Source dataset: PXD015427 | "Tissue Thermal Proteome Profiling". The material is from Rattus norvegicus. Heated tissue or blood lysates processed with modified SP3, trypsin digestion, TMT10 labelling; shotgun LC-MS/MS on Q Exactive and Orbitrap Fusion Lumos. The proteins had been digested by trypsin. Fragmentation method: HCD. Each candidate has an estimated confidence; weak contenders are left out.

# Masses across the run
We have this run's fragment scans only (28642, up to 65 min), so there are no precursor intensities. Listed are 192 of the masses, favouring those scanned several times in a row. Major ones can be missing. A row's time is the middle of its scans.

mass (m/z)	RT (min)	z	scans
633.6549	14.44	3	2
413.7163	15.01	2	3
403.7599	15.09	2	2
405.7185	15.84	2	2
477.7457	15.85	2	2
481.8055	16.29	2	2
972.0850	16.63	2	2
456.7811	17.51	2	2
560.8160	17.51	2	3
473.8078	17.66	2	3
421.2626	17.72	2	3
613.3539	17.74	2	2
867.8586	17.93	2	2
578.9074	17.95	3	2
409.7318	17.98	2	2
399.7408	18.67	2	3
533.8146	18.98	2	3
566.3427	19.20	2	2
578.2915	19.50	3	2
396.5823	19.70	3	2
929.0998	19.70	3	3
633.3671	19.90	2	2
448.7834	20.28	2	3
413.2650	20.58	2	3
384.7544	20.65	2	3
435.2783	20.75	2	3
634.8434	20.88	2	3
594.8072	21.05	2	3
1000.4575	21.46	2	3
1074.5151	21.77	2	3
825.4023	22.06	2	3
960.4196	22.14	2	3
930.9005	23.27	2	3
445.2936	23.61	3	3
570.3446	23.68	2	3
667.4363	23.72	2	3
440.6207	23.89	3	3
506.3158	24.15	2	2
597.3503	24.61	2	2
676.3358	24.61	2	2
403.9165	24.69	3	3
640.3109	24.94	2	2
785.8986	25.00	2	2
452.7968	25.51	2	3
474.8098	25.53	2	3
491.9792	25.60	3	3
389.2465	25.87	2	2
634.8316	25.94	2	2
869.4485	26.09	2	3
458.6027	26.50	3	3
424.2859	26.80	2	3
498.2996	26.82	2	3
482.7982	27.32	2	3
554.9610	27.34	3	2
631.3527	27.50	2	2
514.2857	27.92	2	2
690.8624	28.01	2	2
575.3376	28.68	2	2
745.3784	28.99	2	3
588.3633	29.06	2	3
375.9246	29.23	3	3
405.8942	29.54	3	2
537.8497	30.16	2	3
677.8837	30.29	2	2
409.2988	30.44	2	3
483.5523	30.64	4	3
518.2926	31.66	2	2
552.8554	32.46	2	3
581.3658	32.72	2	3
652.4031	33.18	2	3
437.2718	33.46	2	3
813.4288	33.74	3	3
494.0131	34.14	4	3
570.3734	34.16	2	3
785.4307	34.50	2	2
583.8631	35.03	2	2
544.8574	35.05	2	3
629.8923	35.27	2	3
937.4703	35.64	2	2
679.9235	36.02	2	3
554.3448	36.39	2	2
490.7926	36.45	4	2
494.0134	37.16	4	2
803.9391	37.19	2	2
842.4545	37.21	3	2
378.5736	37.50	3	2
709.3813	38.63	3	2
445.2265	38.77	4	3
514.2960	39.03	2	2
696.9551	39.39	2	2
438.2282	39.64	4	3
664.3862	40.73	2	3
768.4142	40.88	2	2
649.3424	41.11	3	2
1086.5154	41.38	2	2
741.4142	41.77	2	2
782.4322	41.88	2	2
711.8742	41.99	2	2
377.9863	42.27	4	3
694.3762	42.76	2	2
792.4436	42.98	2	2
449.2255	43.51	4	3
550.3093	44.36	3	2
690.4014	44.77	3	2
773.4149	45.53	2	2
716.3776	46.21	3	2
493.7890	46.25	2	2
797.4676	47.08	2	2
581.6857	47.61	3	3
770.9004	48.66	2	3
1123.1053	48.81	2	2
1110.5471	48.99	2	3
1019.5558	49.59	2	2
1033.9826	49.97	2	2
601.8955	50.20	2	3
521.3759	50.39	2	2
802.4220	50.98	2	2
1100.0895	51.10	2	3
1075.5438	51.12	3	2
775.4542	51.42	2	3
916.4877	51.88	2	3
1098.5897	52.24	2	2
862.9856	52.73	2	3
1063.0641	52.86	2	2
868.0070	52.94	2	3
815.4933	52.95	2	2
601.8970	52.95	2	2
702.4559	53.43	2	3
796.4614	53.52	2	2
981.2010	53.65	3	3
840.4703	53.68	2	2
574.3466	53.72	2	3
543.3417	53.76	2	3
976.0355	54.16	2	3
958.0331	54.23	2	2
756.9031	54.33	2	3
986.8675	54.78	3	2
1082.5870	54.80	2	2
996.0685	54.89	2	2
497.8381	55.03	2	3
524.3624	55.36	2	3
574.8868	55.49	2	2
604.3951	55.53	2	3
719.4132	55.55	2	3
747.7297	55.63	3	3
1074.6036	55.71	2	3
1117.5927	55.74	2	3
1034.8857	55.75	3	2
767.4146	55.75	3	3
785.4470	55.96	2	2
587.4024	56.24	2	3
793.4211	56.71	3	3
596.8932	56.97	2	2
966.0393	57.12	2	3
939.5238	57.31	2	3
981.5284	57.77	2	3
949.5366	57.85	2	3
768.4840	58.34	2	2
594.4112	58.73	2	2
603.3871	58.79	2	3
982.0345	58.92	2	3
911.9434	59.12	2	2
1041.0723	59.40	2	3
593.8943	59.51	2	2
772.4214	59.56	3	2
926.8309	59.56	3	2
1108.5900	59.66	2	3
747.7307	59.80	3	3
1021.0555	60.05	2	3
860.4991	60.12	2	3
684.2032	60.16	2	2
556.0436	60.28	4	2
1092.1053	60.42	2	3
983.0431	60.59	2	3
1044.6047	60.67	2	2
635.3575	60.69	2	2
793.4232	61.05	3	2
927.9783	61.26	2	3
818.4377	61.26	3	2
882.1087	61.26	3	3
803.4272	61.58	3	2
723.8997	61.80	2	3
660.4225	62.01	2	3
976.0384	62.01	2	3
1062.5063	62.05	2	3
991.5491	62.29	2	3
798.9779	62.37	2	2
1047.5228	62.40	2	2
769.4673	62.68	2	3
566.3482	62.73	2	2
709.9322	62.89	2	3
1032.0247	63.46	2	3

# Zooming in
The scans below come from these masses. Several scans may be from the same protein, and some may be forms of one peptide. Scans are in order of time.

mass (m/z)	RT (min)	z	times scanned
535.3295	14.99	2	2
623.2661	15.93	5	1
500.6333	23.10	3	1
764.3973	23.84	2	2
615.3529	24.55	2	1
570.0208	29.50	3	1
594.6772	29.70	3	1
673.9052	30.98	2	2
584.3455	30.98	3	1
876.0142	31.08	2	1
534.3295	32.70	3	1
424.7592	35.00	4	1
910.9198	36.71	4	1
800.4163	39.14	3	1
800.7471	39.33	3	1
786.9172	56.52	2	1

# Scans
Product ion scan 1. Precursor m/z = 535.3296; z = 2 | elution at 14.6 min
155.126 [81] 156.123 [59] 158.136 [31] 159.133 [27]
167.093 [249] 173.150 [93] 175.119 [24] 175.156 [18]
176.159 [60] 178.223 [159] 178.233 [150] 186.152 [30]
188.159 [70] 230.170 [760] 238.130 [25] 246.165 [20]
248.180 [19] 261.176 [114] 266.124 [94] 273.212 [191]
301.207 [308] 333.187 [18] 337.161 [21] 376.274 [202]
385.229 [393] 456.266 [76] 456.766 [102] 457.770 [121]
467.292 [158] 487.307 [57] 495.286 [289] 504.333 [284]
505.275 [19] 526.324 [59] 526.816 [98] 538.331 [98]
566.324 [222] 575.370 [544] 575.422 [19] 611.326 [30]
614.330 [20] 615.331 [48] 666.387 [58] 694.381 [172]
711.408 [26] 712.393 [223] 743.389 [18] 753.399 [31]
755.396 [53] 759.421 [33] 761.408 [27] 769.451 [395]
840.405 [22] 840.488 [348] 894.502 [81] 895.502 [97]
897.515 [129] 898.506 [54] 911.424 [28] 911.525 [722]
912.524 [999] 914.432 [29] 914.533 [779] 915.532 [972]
Peptide: none found

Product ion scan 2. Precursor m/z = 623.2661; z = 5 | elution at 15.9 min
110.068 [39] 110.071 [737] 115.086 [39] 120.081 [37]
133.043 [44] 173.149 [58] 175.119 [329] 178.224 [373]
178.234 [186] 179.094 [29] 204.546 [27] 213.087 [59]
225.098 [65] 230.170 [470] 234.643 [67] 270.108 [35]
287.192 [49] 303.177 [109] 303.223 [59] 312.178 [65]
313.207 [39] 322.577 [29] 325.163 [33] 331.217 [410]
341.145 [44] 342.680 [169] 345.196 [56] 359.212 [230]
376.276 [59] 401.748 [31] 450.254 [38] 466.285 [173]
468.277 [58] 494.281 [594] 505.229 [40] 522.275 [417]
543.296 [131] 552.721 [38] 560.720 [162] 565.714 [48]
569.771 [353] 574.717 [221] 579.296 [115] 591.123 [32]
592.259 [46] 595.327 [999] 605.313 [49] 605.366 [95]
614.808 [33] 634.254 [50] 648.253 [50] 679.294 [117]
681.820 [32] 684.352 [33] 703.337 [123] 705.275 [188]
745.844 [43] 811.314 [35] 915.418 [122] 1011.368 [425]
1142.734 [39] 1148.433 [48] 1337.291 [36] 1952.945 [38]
Peptide: (+229.16)-DC(+57.02)SSC(+57.02)GDHFNPDGASHGGPQDTDRHR isolated at M+1 [0.99]
Protein: Copper chaperone for superoxide dismutase (Ccs, Q9JK72)
Fragment annotation: {"immonium H": 110.071, "immonium F": 120.081, "immonium C(cam)": 133.043, "y1": 175.119, "cleaved tag": 230.170, "y3^2": 234.643, "internal-PDG": 270.108, "y2": 312.178, "internal-PQD": 341.145, "y5^2": 342.680, "b1": 345.196, "y3": 468.277, "b2": 505.229, "b8-H2O^2": 565.714, "y10^2": 569.771, "b8^2": 574.717, "b3": 592.259, "b9^2": 648.253, "b4": 679.294, "y12^2": 681.820, "y5": 684.352, "b10^2": 705.275, "y14^2": 745.844, "b12^2": 811.314, "b7": 1011.368, "b8": 1148.433}

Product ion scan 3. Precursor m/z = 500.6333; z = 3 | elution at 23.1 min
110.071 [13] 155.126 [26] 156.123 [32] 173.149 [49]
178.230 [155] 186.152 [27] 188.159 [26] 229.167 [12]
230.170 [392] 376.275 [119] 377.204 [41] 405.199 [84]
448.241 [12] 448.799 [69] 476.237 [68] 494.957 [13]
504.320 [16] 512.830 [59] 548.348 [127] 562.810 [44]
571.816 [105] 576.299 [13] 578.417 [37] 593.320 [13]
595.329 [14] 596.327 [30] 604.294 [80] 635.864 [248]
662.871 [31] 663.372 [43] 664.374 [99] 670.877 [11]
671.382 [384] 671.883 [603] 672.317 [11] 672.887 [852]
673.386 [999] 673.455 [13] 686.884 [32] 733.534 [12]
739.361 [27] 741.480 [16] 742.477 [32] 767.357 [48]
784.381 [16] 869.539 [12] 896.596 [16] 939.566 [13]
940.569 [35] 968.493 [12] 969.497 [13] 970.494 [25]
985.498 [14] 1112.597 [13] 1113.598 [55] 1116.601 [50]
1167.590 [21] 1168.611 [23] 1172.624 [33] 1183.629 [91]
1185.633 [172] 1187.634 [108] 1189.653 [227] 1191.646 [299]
Peptide: none found

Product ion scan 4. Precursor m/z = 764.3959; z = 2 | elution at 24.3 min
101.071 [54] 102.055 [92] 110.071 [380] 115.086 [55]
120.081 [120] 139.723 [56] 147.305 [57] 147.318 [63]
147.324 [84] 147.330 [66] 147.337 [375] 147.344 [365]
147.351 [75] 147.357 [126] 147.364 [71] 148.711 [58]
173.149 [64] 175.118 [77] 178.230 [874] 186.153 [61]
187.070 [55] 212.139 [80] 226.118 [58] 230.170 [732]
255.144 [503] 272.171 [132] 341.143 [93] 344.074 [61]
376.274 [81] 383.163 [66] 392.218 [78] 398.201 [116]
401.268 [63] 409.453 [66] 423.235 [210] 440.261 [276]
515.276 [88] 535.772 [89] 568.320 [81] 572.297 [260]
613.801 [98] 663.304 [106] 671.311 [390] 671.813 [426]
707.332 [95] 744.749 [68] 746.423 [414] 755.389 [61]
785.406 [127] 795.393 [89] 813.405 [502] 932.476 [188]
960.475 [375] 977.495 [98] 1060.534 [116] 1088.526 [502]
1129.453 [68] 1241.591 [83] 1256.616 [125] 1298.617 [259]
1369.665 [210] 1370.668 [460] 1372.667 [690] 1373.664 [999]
Peptide: (+229.16)-GGGGGGPGSFQPAPR [0.99]
Protein: a variant or close relative of Transcriptional regulator protein Pur-beta (Purb, Q68A21)
Fragment annotation: {"immonium Q": 101.071, "immonium F": 120.081, "y1": 175.118, "cleaved tag": 230.170, "y2-NH3": 255.144, "y2": 272.171, "y4-NH3": 423.235, "y4": 440.261, "b5": 515.276, "y11^2": 535.772, "y5": 568.320, "b6": 572.297, "precursor-H2O^2": 755.389, "a9": 785.406, "b9-H2O": 795.393, "b9": 813.405, "a10": 932.476, "b10": 960.475, "a11": 1060.534, "b11": 1088.526, "y14": 1241.591, "b13": 1256.616}

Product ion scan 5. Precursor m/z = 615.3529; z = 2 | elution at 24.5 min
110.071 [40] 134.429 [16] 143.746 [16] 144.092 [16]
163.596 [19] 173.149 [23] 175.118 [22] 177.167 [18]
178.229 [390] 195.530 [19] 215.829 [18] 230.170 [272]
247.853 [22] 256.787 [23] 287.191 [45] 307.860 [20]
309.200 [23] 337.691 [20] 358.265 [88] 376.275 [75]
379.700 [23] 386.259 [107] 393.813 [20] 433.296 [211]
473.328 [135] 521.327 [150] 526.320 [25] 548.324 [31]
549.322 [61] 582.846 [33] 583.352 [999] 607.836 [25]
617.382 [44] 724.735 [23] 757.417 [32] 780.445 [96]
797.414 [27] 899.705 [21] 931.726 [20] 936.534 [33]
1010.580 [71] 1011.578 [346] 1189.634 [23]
Peptide: (+229.16)-GVYM(+15.99)TGK(+229.16) [0.98]
Protein: Serine/threonine-protein kinase ATR (Atr, D3Z822)
Fragment annotation: {"cleaved tag": 230.170, "b1": 287.191, "a2": 358.265, "y1": 376.275, "b2": 386.259, "y2": 433.296, "a3": 521.327, "b3": 549.322, "precursor-CH4SO^2": 583.352, "y4-CH4SO": 617.382, "y5-CH4SO": 780.445}

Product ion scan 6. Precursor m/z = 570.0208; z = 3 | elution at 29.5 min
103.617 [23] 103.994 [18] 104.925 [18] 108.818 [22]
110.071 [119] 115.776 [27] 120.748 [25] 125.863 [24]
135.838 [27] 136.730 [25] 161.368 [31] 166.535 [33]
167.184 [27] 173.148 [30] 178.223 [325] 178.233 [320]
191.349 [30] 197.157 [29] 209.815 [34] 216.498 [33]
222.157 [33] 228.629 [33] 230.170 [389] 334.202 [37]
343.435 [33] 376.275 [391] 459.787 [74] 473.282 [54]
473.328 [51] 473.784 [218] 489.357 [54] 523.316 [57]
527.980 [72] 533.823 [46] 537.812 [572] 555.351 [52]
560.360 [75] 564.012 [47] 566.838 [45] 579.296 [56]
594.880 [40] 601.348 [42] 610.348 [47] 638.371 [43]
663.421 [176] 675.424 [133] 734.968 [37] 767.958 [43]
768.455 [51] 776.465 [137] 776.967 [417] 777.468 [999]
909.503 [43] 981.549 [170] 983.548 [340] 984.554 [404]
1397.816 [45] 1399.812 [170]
Peptide: (+229.16)-EK(+229.16)TEVSSLK(+229.16) [0.99]
Protein: Golgin A3 (Golga3, D3ZLD5)
Fragment annotation: {"cleaved tag": 230.170, "y1": 376.275, "b4^2": 473.784, "y2": 489.357, "b5^2": 523.316, "precursor-H2O^3": 564.012, "b6^2": 566.838, "b7-H2O^2": 601.348, "b7^2": 610.348, "y4": 663.421, "y8^2": 675.424}

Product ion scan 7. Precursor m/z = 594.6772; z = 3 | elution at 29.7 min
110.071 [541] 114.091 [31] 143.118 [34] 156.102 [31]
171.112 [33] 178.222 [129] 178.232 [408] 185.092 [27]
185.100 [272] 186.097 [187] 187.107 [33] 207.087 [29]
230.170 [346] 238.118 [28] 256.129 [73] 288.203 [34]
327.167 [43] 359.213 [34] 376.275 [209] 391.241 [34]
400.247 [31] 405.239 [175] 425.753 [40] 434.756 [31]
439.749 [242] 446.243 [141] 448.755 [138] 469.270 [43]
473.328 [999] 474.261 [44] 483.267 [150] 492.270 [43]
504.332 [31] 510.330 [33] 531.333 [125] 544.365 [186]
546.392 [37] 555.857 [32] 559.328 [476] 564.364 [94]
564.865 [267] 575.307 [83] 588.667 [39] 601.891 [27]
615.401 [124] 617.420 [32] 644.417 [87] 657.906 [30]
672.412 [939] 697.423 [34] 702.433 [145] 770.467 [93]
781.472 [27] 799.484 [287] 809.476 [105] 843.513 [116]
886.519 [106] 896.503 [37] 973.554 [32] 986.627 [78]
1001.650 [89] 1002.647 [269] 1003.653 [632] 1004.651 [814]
Peptide: (+229.16)-ESILHSSPSAAPK(+229.16) [0.99]
Protein: Zinc finger protein 541 (Zfp541, A0ABK0LNF8)
Fragment annotation: {"immonium H": 110.071, "internal-SP": 185.092, "cleaved tag": 230.170, "internal-PSA-H2O": 238.118, "internal-PSA": 256.129, "internal-PSAA": 327.167, "b1": 359.213, "y1": 376.275, "y6-H2O^2": 391.241, "y6^2": 400.247, "b5^2": 405.239, "y7-H2O^2": 434.756, "b6-H2O^2": 439.749, "b2": 446.243, "b6^2": 448.755, "y2": 473.328, "b7-H2O^2": 483.267, "b7^2": 492.270, "a3": 531.333, "y3": 544.365, "b3": 559.328, "b9-H2O^2": 575.307, "precursor-H2O^3": 588.667, "y4": 615.401, "a4": 644.417, "b4": 672.412, "y5": 702.433, "y6-H2O": 781.472, "y6": 799.484, "b5": 809.476, "y7": 886.519, "b6": 896.503, "y8": 973.554}

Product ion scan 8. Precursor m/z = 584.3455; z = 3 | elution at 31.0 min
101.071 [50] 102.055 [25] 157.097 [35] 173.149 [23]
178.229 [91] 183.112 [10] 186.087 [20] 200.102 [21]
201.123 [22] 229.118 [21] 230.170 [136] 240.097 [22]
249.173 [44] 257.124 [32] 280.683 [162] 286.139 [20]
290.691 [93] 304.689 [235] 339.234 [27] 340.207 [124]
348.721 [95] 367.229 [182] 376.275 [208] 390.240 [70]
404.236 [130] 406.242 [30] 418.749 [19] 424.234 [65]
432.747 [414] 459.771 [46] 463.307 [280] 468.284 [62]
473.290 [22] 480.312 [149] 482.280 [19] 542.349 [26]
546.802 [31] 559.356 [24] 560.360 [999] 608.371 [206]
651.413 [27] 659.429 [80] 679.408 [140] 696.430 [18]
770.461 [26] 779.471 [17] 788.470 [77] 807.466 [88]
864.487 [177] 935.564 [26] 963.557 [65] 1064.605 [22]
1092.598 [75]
Peptide: (+229.16)-HLQAQGVEVPSK(+229.16) [0.99]
Protein: Eukaryotic translation initiation factor 5B (Eif5b, B2GUV7)
Fragment annotation: {"immonium Q": 101.071, "immonium E": 102.055, "internal-GV": 157.097, "internal-QG": 186.087, "internal-QA": 200.102, "internal-VE-CO": 201.123, "internal-VE": 229.118, "cleaved tag": 230.170, "internal-AQG": 257.124, "y3^2": 280.683, "internal-GVE": 286.139, "b3^2": 304.689, "a1": 339.234, "b4^2": 340.207, "b1": 367.229, "y1": 376.275, "b5^2": 404.236, "b6-NH3^2": 424.234, "b6^2": 432.747, "y2": 463.307, "b2": 480.312, "b7^2": 482.280, "y3-H2O": 542.349, "b8^2": 546.802, "y3": 560.360, "b3": 608.371, "a4": 651.413, "y4": 659.429, "b4": 679.408, "y5-H2O": 770.461, "a5": 779.471, "y5": 788.470, "b5": 807.466, "b6": 864.487, "a7": 935.564, "b7": 963.557, "a8": 1064.605, "b8": 1092.598}

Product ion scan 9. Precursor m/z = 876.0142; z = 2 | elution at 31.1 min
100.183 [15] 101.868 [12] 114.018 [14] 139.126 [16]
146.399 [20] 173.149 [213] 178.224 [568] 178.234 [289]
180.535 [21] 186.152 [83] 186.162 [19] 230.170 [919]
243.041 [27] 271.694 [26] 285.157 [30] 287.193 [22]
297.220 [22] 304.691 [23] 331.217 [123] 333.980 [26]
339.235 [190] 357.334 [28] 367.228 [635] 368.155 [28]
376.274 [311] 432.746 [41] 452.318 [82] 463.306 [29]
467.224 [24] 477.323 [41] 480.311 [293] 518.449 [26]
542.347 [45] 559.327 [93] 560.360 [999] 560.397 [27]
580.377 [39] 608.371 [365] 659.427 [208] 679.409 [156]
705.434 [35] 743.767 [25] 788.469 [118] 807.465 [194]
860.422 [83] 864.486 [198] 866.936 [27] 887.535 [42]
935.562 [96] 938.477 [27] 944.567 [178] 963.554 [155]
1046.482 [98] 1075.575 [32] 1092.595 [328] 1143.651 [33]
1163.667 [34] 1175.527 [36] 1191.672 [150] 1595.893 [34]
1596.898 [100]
The same neutral mass as scan 8, at another charge and at about the same time. The peaks in common include that scan's b6^2, b7, b8, y1, y2, y3, y4 and y5.
Peptide: (+229.16)-HLQAQGVEVPSK(+229.16) [0.99]
Protein: Eukaryotic translation initiation factor 5B (Eif5b, B2GUV7)
Fragment annotation: {"cleaved tag": 230.170, "internal-QGV": 285.157, "a1": 339.235, "b1": 367.228, "y1": 376.274, "b6^2": 432.746, "a2": 452.318, "y2": 463.306, "b2": 480.311, "y3-H2O": 542.347, "y3": 560.360, "a3": 580.377, "b3": 608.371, "y4": 659.427, "b4": 679.409, "y5": 788.469, "b5": 807.465, "b6": 864.486, "y6": 887.535, "a7": 935.562, "y7": 944.567, "b7": 963.554, "b8-NH3": 1075.575, "b8": 1092.595, "y9": 1143.651, "a9": 1163.667, "b9": 1191.672}
Apparently also in the isolation window: (+229.16)-TIDEGDADEVTK(+229.16), 2+, precursor 875.96. Ions: y2 477.323, b3 559.327, y4 705.434, b6 860.422, b8 1046.482, b9 1175.527

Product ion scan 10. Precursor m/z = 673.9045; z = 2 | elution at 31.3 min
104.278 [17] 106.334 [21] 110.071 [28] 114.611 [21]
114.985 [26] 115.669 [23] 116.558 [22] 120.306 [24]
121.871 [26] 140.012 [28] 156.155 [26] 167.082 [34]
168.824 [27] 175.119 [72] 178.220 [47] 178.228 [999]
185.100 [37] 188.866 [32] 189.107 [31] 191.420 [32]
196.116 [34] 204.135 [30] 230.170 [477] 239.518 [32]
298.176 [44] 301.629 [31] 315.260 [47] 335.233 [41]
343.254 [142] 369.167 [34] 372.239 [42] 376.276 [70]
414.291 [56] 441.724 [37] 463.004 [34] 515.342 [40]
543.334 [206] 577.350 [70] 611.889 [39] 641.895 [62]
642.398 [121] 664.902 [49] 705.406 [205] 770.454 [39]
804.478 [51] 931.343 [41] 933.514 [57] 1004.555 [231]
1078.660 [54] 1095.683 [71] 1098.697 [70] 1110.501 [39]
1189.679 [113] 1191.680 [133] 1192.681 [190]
Peptide: (+229.16)-IAEVGAGGSK(+229.16) [0.99]
Protein: Transcriptional regulator protein Pur-beta (Purb, Q68A21)
Fragment annotation: {"cleaved tag": 230.170, "a1": 315.260, "b1": 343.254, "y1": 376.276, "b2": 414.291, "a3": 515.342, "b3": 543.334, "y4": 577.350, "b4": 642.398, "precursor-H2O^2": 664.902, "y6": 705.406, "b6": 770.454, "y7": 804.478, "y8": 933.514, "y9": 1004.555}

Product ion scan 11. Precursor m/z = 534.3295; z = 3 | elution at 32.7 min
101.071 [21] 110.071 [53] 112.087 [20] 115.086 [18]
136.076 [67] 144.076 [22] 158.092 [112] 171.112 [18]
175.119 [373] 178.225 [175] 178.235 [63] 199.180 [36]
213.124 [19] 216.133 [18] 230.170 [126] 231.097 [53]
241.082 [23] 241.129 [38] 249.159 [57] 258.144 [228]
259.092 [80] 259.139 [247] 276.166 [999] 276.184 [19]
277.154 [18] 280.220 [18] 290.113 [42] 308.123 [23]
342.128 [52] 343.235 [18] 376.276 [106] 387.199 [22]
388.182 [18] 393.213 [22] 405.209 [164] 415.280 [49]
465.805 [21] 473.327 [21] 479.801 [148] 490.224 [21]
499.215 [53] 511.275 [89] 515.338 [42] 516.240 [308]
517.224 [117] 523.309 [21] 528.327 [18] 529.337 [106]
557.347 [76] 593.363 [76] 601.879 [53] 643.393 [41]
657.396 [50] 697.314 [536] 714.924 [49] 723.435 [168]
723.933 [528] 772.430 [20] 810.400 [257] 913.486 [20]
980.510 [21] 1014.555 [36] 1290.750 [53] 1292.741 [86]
Peptide: (+229.16)-K(+229.16)LEEVQQLR [0.99]
Protein: Centrosomal protein 85 (Cep85, A0A0G2JUV7)
Fragment annotation: {"immonium Q": 101.071, "immonium R-NH3": 112.087, "y1-NH3": 158.092, "y1": 175.119, "cleaved tag": 230.170, "b3^2": 415.280, "b4^2": 479.801, "precursor-H2O^3": 528.327, "b5^2": 529.337, "b6^2": 593.363, "y5": 643.393, "b7^2": 657.396, "y6": 772.430, "y8": 1014.555}

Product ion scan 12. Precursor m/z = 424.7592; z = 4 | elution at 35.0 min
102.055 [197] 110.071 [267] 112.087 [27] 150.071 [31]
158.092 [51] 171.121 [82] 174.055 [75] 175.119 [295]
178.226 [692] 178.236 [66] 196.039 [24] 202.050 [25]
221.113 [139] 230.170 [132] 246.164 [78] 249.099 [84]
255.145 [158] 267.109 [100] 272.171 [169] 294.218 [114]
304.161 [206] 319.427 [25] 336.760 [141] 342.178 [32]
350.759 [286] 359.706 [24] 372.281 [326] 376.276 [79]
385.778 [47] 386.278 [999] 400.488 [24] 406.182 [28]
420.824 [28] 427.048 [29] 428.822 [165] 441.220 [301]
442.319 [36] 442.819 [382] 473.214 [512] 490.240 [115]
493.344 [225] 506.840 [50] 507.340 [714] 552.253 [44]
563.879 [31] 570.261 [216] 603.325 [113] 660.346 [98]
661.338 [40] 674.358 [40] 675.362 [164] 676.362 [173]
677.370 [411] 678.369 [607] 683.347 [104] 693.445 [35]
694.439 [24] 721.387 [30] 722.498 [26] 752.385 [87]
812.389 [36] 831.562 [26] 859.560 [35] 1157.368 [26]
Peptide: (+229.16)-K(+229.16)LALELEHER [0.99]
Protein: Golgin A3 (Golga3, D3ZLD5)
Fragment annotation: {"immonium E": 102.055, "immonium H": 110.071, "immonium R-NH3": 112.087, "y1-NH3": 158.092, "y1": 175.119, "y3^2": 221.113, "cleaved tag": 230.170, "internal-EH-H2O": 249.099, "internal-EH": 267.109, "b1^2": 294.218, "y2": 304.161, "y5^2": 342.178, "b2^2": 350.759, "b3^2": 386.278, "y3": 441.220, "b4^2": 442.819, "y8-NH3^2": 490.240, "b5^2": 507.340, "y4-H2O": 552.253, "b6^2": 563.879, "y4": 570.261, "y5": 683.347, "y6": 812.389}

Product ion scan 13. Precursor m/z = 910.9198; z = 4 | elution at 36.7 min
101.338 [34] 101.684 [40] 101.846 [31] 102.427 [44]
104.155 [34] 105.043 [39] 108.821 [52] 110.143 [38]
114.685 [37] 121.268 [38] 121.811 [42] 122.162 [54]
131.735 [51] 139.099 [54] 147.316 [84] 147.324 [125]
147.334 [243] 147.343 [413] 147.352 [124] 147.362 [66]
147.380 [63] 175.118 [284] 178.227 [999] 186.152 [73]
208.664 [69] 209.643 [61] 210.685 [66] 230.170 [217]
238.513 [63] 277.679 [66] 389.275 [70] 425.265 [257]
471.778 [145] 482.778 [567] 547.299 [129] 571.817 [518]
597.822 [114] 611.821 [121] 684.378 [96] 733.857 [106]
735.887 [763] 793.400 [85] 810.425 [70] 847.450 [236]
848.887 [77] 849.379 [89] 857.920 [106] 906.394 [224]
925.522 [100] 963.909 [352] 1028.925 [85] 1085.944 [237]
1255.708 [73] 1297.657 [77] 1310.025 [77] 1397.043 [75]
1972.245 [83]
Peptide: (+229.16)-FK(+229.16)DDEEEDDDDDEN(+0.98)GVGDAELQEQLRR [0.90]
Protein: Zinc finger CCHC domain-containing protein 8 (Zcchc8, D3ZUL8)
Fragment annotation: {"y1": 175.118, "cleaved tag": 230.170, "b3^2": 425.265, "y7^2": 471.778, "b4^2": 482.778, "b5^2": 547.299, "y9^2": 571.817, "b6^2": 611.821, "y5-NH3": 684.378, "b8^2": 733.857, "y13^2": 735.887, "y14^2": 793.400, "b10^2": 848.887, "y15^2": 857.920, "b11^2": 906.394, "y7-NH3": 925.522, "b12^2": 963.909, "b14^2": 1085.944, "y11-NH3": 1297.657}

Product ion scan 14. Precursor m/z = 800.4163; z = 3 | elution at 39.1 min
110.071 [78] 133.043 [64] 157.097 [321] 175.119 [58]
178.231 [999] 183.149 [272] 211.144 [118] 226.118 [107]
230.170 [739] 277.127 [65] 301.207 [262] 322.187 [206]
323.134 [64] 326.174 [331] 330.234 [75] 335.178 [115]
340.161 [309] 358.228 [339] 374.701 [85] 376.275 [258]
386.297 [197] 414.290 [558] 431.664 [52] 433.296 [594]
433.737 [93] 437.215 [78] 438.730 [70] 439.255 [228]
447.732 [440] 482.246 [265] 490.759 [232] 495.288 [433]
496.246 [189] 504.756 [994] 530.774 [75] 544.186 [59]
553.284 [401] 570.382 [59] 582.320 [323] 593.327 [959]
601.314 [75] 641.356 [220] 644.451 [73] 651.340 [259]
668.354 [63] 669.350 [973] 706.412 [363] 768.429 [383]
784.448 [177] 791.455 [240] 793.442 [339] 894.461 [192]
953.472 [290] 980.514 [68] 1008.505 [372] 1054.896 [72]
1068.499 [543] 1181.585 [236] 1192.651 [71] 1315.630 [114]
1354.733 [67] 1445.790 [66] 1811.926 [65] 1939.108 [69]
Peptide: (+229.16)-QHSSPQNPLLDC(+57.02)SLC(+57.02)GK(+229.16) [0.90]
Protein: Zinc finger protein 541 (Zfp541, A0ABK0LNF8)
Fragment annotation: {"immonium H": 110.071, "immonium C(cam)": 133.043, "internal-PL-CO": 183.149, "internal-PL": 211.144, "internal-PQ": 226.118, "cleaved tag": 230.170, "b4-H2O^2": 326.174, "a1": 330.234, "b4^2": 335.178, "internal-PQN": 340.161, "b1": 358.228, "b5-H2O^2": 374.701, "y1": 376.275, "y2": 433.296, "internal-PQNP": 437.215, "b6-H2O^2": 438.730, "internal-PLLD": 439.255, "b6^2": 447.732, "b2": 495.288, "b7-NH3^2": 496.246, "b7^2": 504.756, "b8^2": 553.284, "b3": 582.320, "y3": 593.327, "b9-NH3^2": 601.314, "a4": 641.356, "b4-H2O": 651.340, "b4": 669.350, "y4": 706.412, "y5": 793.442, "b6": 894.461, "y6": 953.472, "a7": 980.514, "b7": 1008.505, "y7": 1068.499, "y8": 1181.585}

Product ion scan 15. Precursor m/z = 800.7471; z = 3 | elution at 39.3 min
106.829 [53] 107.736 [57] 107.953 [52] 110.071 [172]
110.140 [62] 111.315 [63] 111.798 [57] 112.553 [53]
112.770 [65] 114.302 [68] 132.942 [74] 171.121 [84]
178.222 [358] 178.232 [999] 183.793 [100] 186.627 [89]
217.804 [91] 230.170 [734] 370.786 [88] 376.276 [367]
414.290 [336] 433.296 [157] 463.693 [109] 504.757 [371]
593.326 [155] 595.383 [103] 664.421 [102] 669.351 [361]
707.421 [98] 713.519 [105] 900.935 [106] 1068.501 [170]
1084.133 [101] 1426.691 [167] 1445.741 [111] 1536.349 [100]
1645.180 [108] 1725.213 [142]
Peptide: (+229.16)-QHSSPQNPLLDC(+57.02)SLC(+57.02)GK(+229.16) isolated at M+1 [0.90]
Protein: Zinc finger protein 541 (Zfp541, A0ABK0LNF8)
Fragment annotation: {"immonium H": 110.071, "cleaved tag": 230.170, "y1": 376.276, "y2": 433.296, "b7^2": 504.757, "y3": 593.326, "b4": 669.351, "y7": 1068.501}

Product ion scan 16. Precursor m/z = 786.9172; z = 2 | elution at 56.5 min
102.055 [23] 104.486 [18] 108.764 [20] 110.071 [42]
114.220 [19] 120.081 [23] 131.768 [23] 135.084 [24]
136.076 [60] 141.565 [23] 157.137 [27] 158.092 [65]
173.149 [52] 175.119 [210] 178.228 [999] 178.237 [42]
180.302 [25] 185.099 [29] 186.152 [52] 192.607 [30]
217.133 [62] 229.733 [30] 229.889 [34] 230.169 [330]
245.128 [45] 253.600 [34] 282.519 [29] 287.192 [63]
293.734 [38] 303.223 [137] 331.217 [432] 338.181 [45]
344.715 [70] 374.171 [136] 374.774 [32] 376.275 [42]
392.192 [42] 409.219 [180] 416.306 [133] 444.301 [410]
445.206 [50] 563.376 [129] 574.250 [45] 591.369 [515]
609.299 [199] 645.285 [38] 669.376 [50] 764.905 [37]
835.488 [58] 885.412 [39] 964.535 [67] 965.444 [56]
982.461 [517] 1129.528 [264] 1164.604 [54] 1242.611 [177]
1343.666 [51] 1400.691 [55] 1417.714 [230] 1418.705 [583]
Peptide: (+229.16)-TLFPFEAEAYR [0.99]
Protein: Serine/threonine-protein kinase ATR (Atr, D3Z822)
Fragment annotation: {"immonium E": 102.055, "immonium F": 120.081, "immonium Y": 136.076, "y1-NH3": 158.092, "y1": 175.119, "internal-FP-CO": 217.133, "cleaved tag": 230.169, "internal-FP": 245.128, "a1": 303.223, "b1": 331.217, "y2": 338.181, "internal-PFE": 374.171, "y3-NH3": 392.192, "y3": 409.219, "a2": 416.306, "b2": 444.301, "internal-PFEA": 445.206, "a3": 563.376, "internal-PFEAE": 574.250, "b3": 591.369, "y5": 609.299, "internal-PFEAEA": 645.285, "b5": 835.488, "y7": 885.412, "b6": 964.535, "y8": 982.461, "y9": 1129.528, "b8": 1164.604, "y10": 1242.611}

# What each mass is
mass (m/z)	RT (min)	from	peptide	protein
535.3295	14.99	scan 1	unknown	-
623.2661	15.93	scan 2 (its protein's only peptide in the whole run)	(+229.16)-DC(+57.02)SSC(+57.02)GDHFNPDGASHGGPQDTDRHR isolated at M+1	Ccs (rests on one peptide)
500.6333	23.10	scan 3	unknown	-
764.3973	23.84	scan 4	(+229.16)-GGGGGGPGSFQPAPR	a variant or close relative of Purb
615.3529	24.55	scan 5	(+229.16)-GVYM(+15.99)TGK(+229.16)	Atr
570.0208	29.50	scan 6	(+229.16)-EK(+229.16)TEVSSLK(+229.16)	Golga3
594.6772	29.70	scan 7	(+229.16)-ESILHSSPSAAPK(+229.16)	Zfp541
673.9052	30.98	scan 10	(+229.16)-IAEVGAGGSK(+229.16)	Purb
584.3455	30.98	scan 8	(+229.16)-HLQAQGVEVPSK(+229.16)	Eif5b
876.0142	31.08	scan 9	(+229.16)-HLQAQGVEVPSK(+229.16)	Eif5b
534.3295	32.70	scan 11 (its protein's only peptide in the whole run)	(+229.16)-K(+229.16)LEEVQQLR	Cep85 (rests on one peptide)
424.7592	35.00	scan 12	(+229.16)-K(+229.16)LALELEHER	Golga3
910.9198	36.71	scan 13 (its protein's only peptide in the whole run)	(+229.16)-FK(+229.16)DDEEEDDDDDEN(+0.98)GVGDAELQEQLRR	Zcchc8 (rests on one peptide)
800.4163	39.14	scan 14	(+229.16)-QHSSPQNPLLDC(+57.02)SLC(+57.02)GK(+229.16)	Zfp541
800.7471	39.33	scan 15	(+229.16)-QHSSPQNPLLDC(+57.02)SLC(+57.02)GK(+229.16) isolated at M+1	Zfp541
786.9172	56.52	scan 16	(+229.16)-TLFPFEAEAYR	Atr

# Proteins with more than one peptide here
- Scans 4 and 10: 2 peptides of Transcriptional regulator protein Pur-beta (Purb, Q68A21) or of its close relatives.
- Scans 5 and 16: 2 peptides of Serine/threonine-protein kinase ATR (Atr, D3Z822). These scans cover residues 304-314 and 2390-2396 of its 2636 residues.
- Scans 6 and 12: 2 peptides of Golgin A3 (Golga3, D3ZLD5). These scans cover residues 1105-1114 and 1180-1188 of its 1487 residues.
- Scans 7, 14 and 15: 2 peptides of Zinc finger protein 541 (Zfp541, A0ABK0LNF8). These scans cover residues 131-147 and 1215-1227 of its 1304 residues.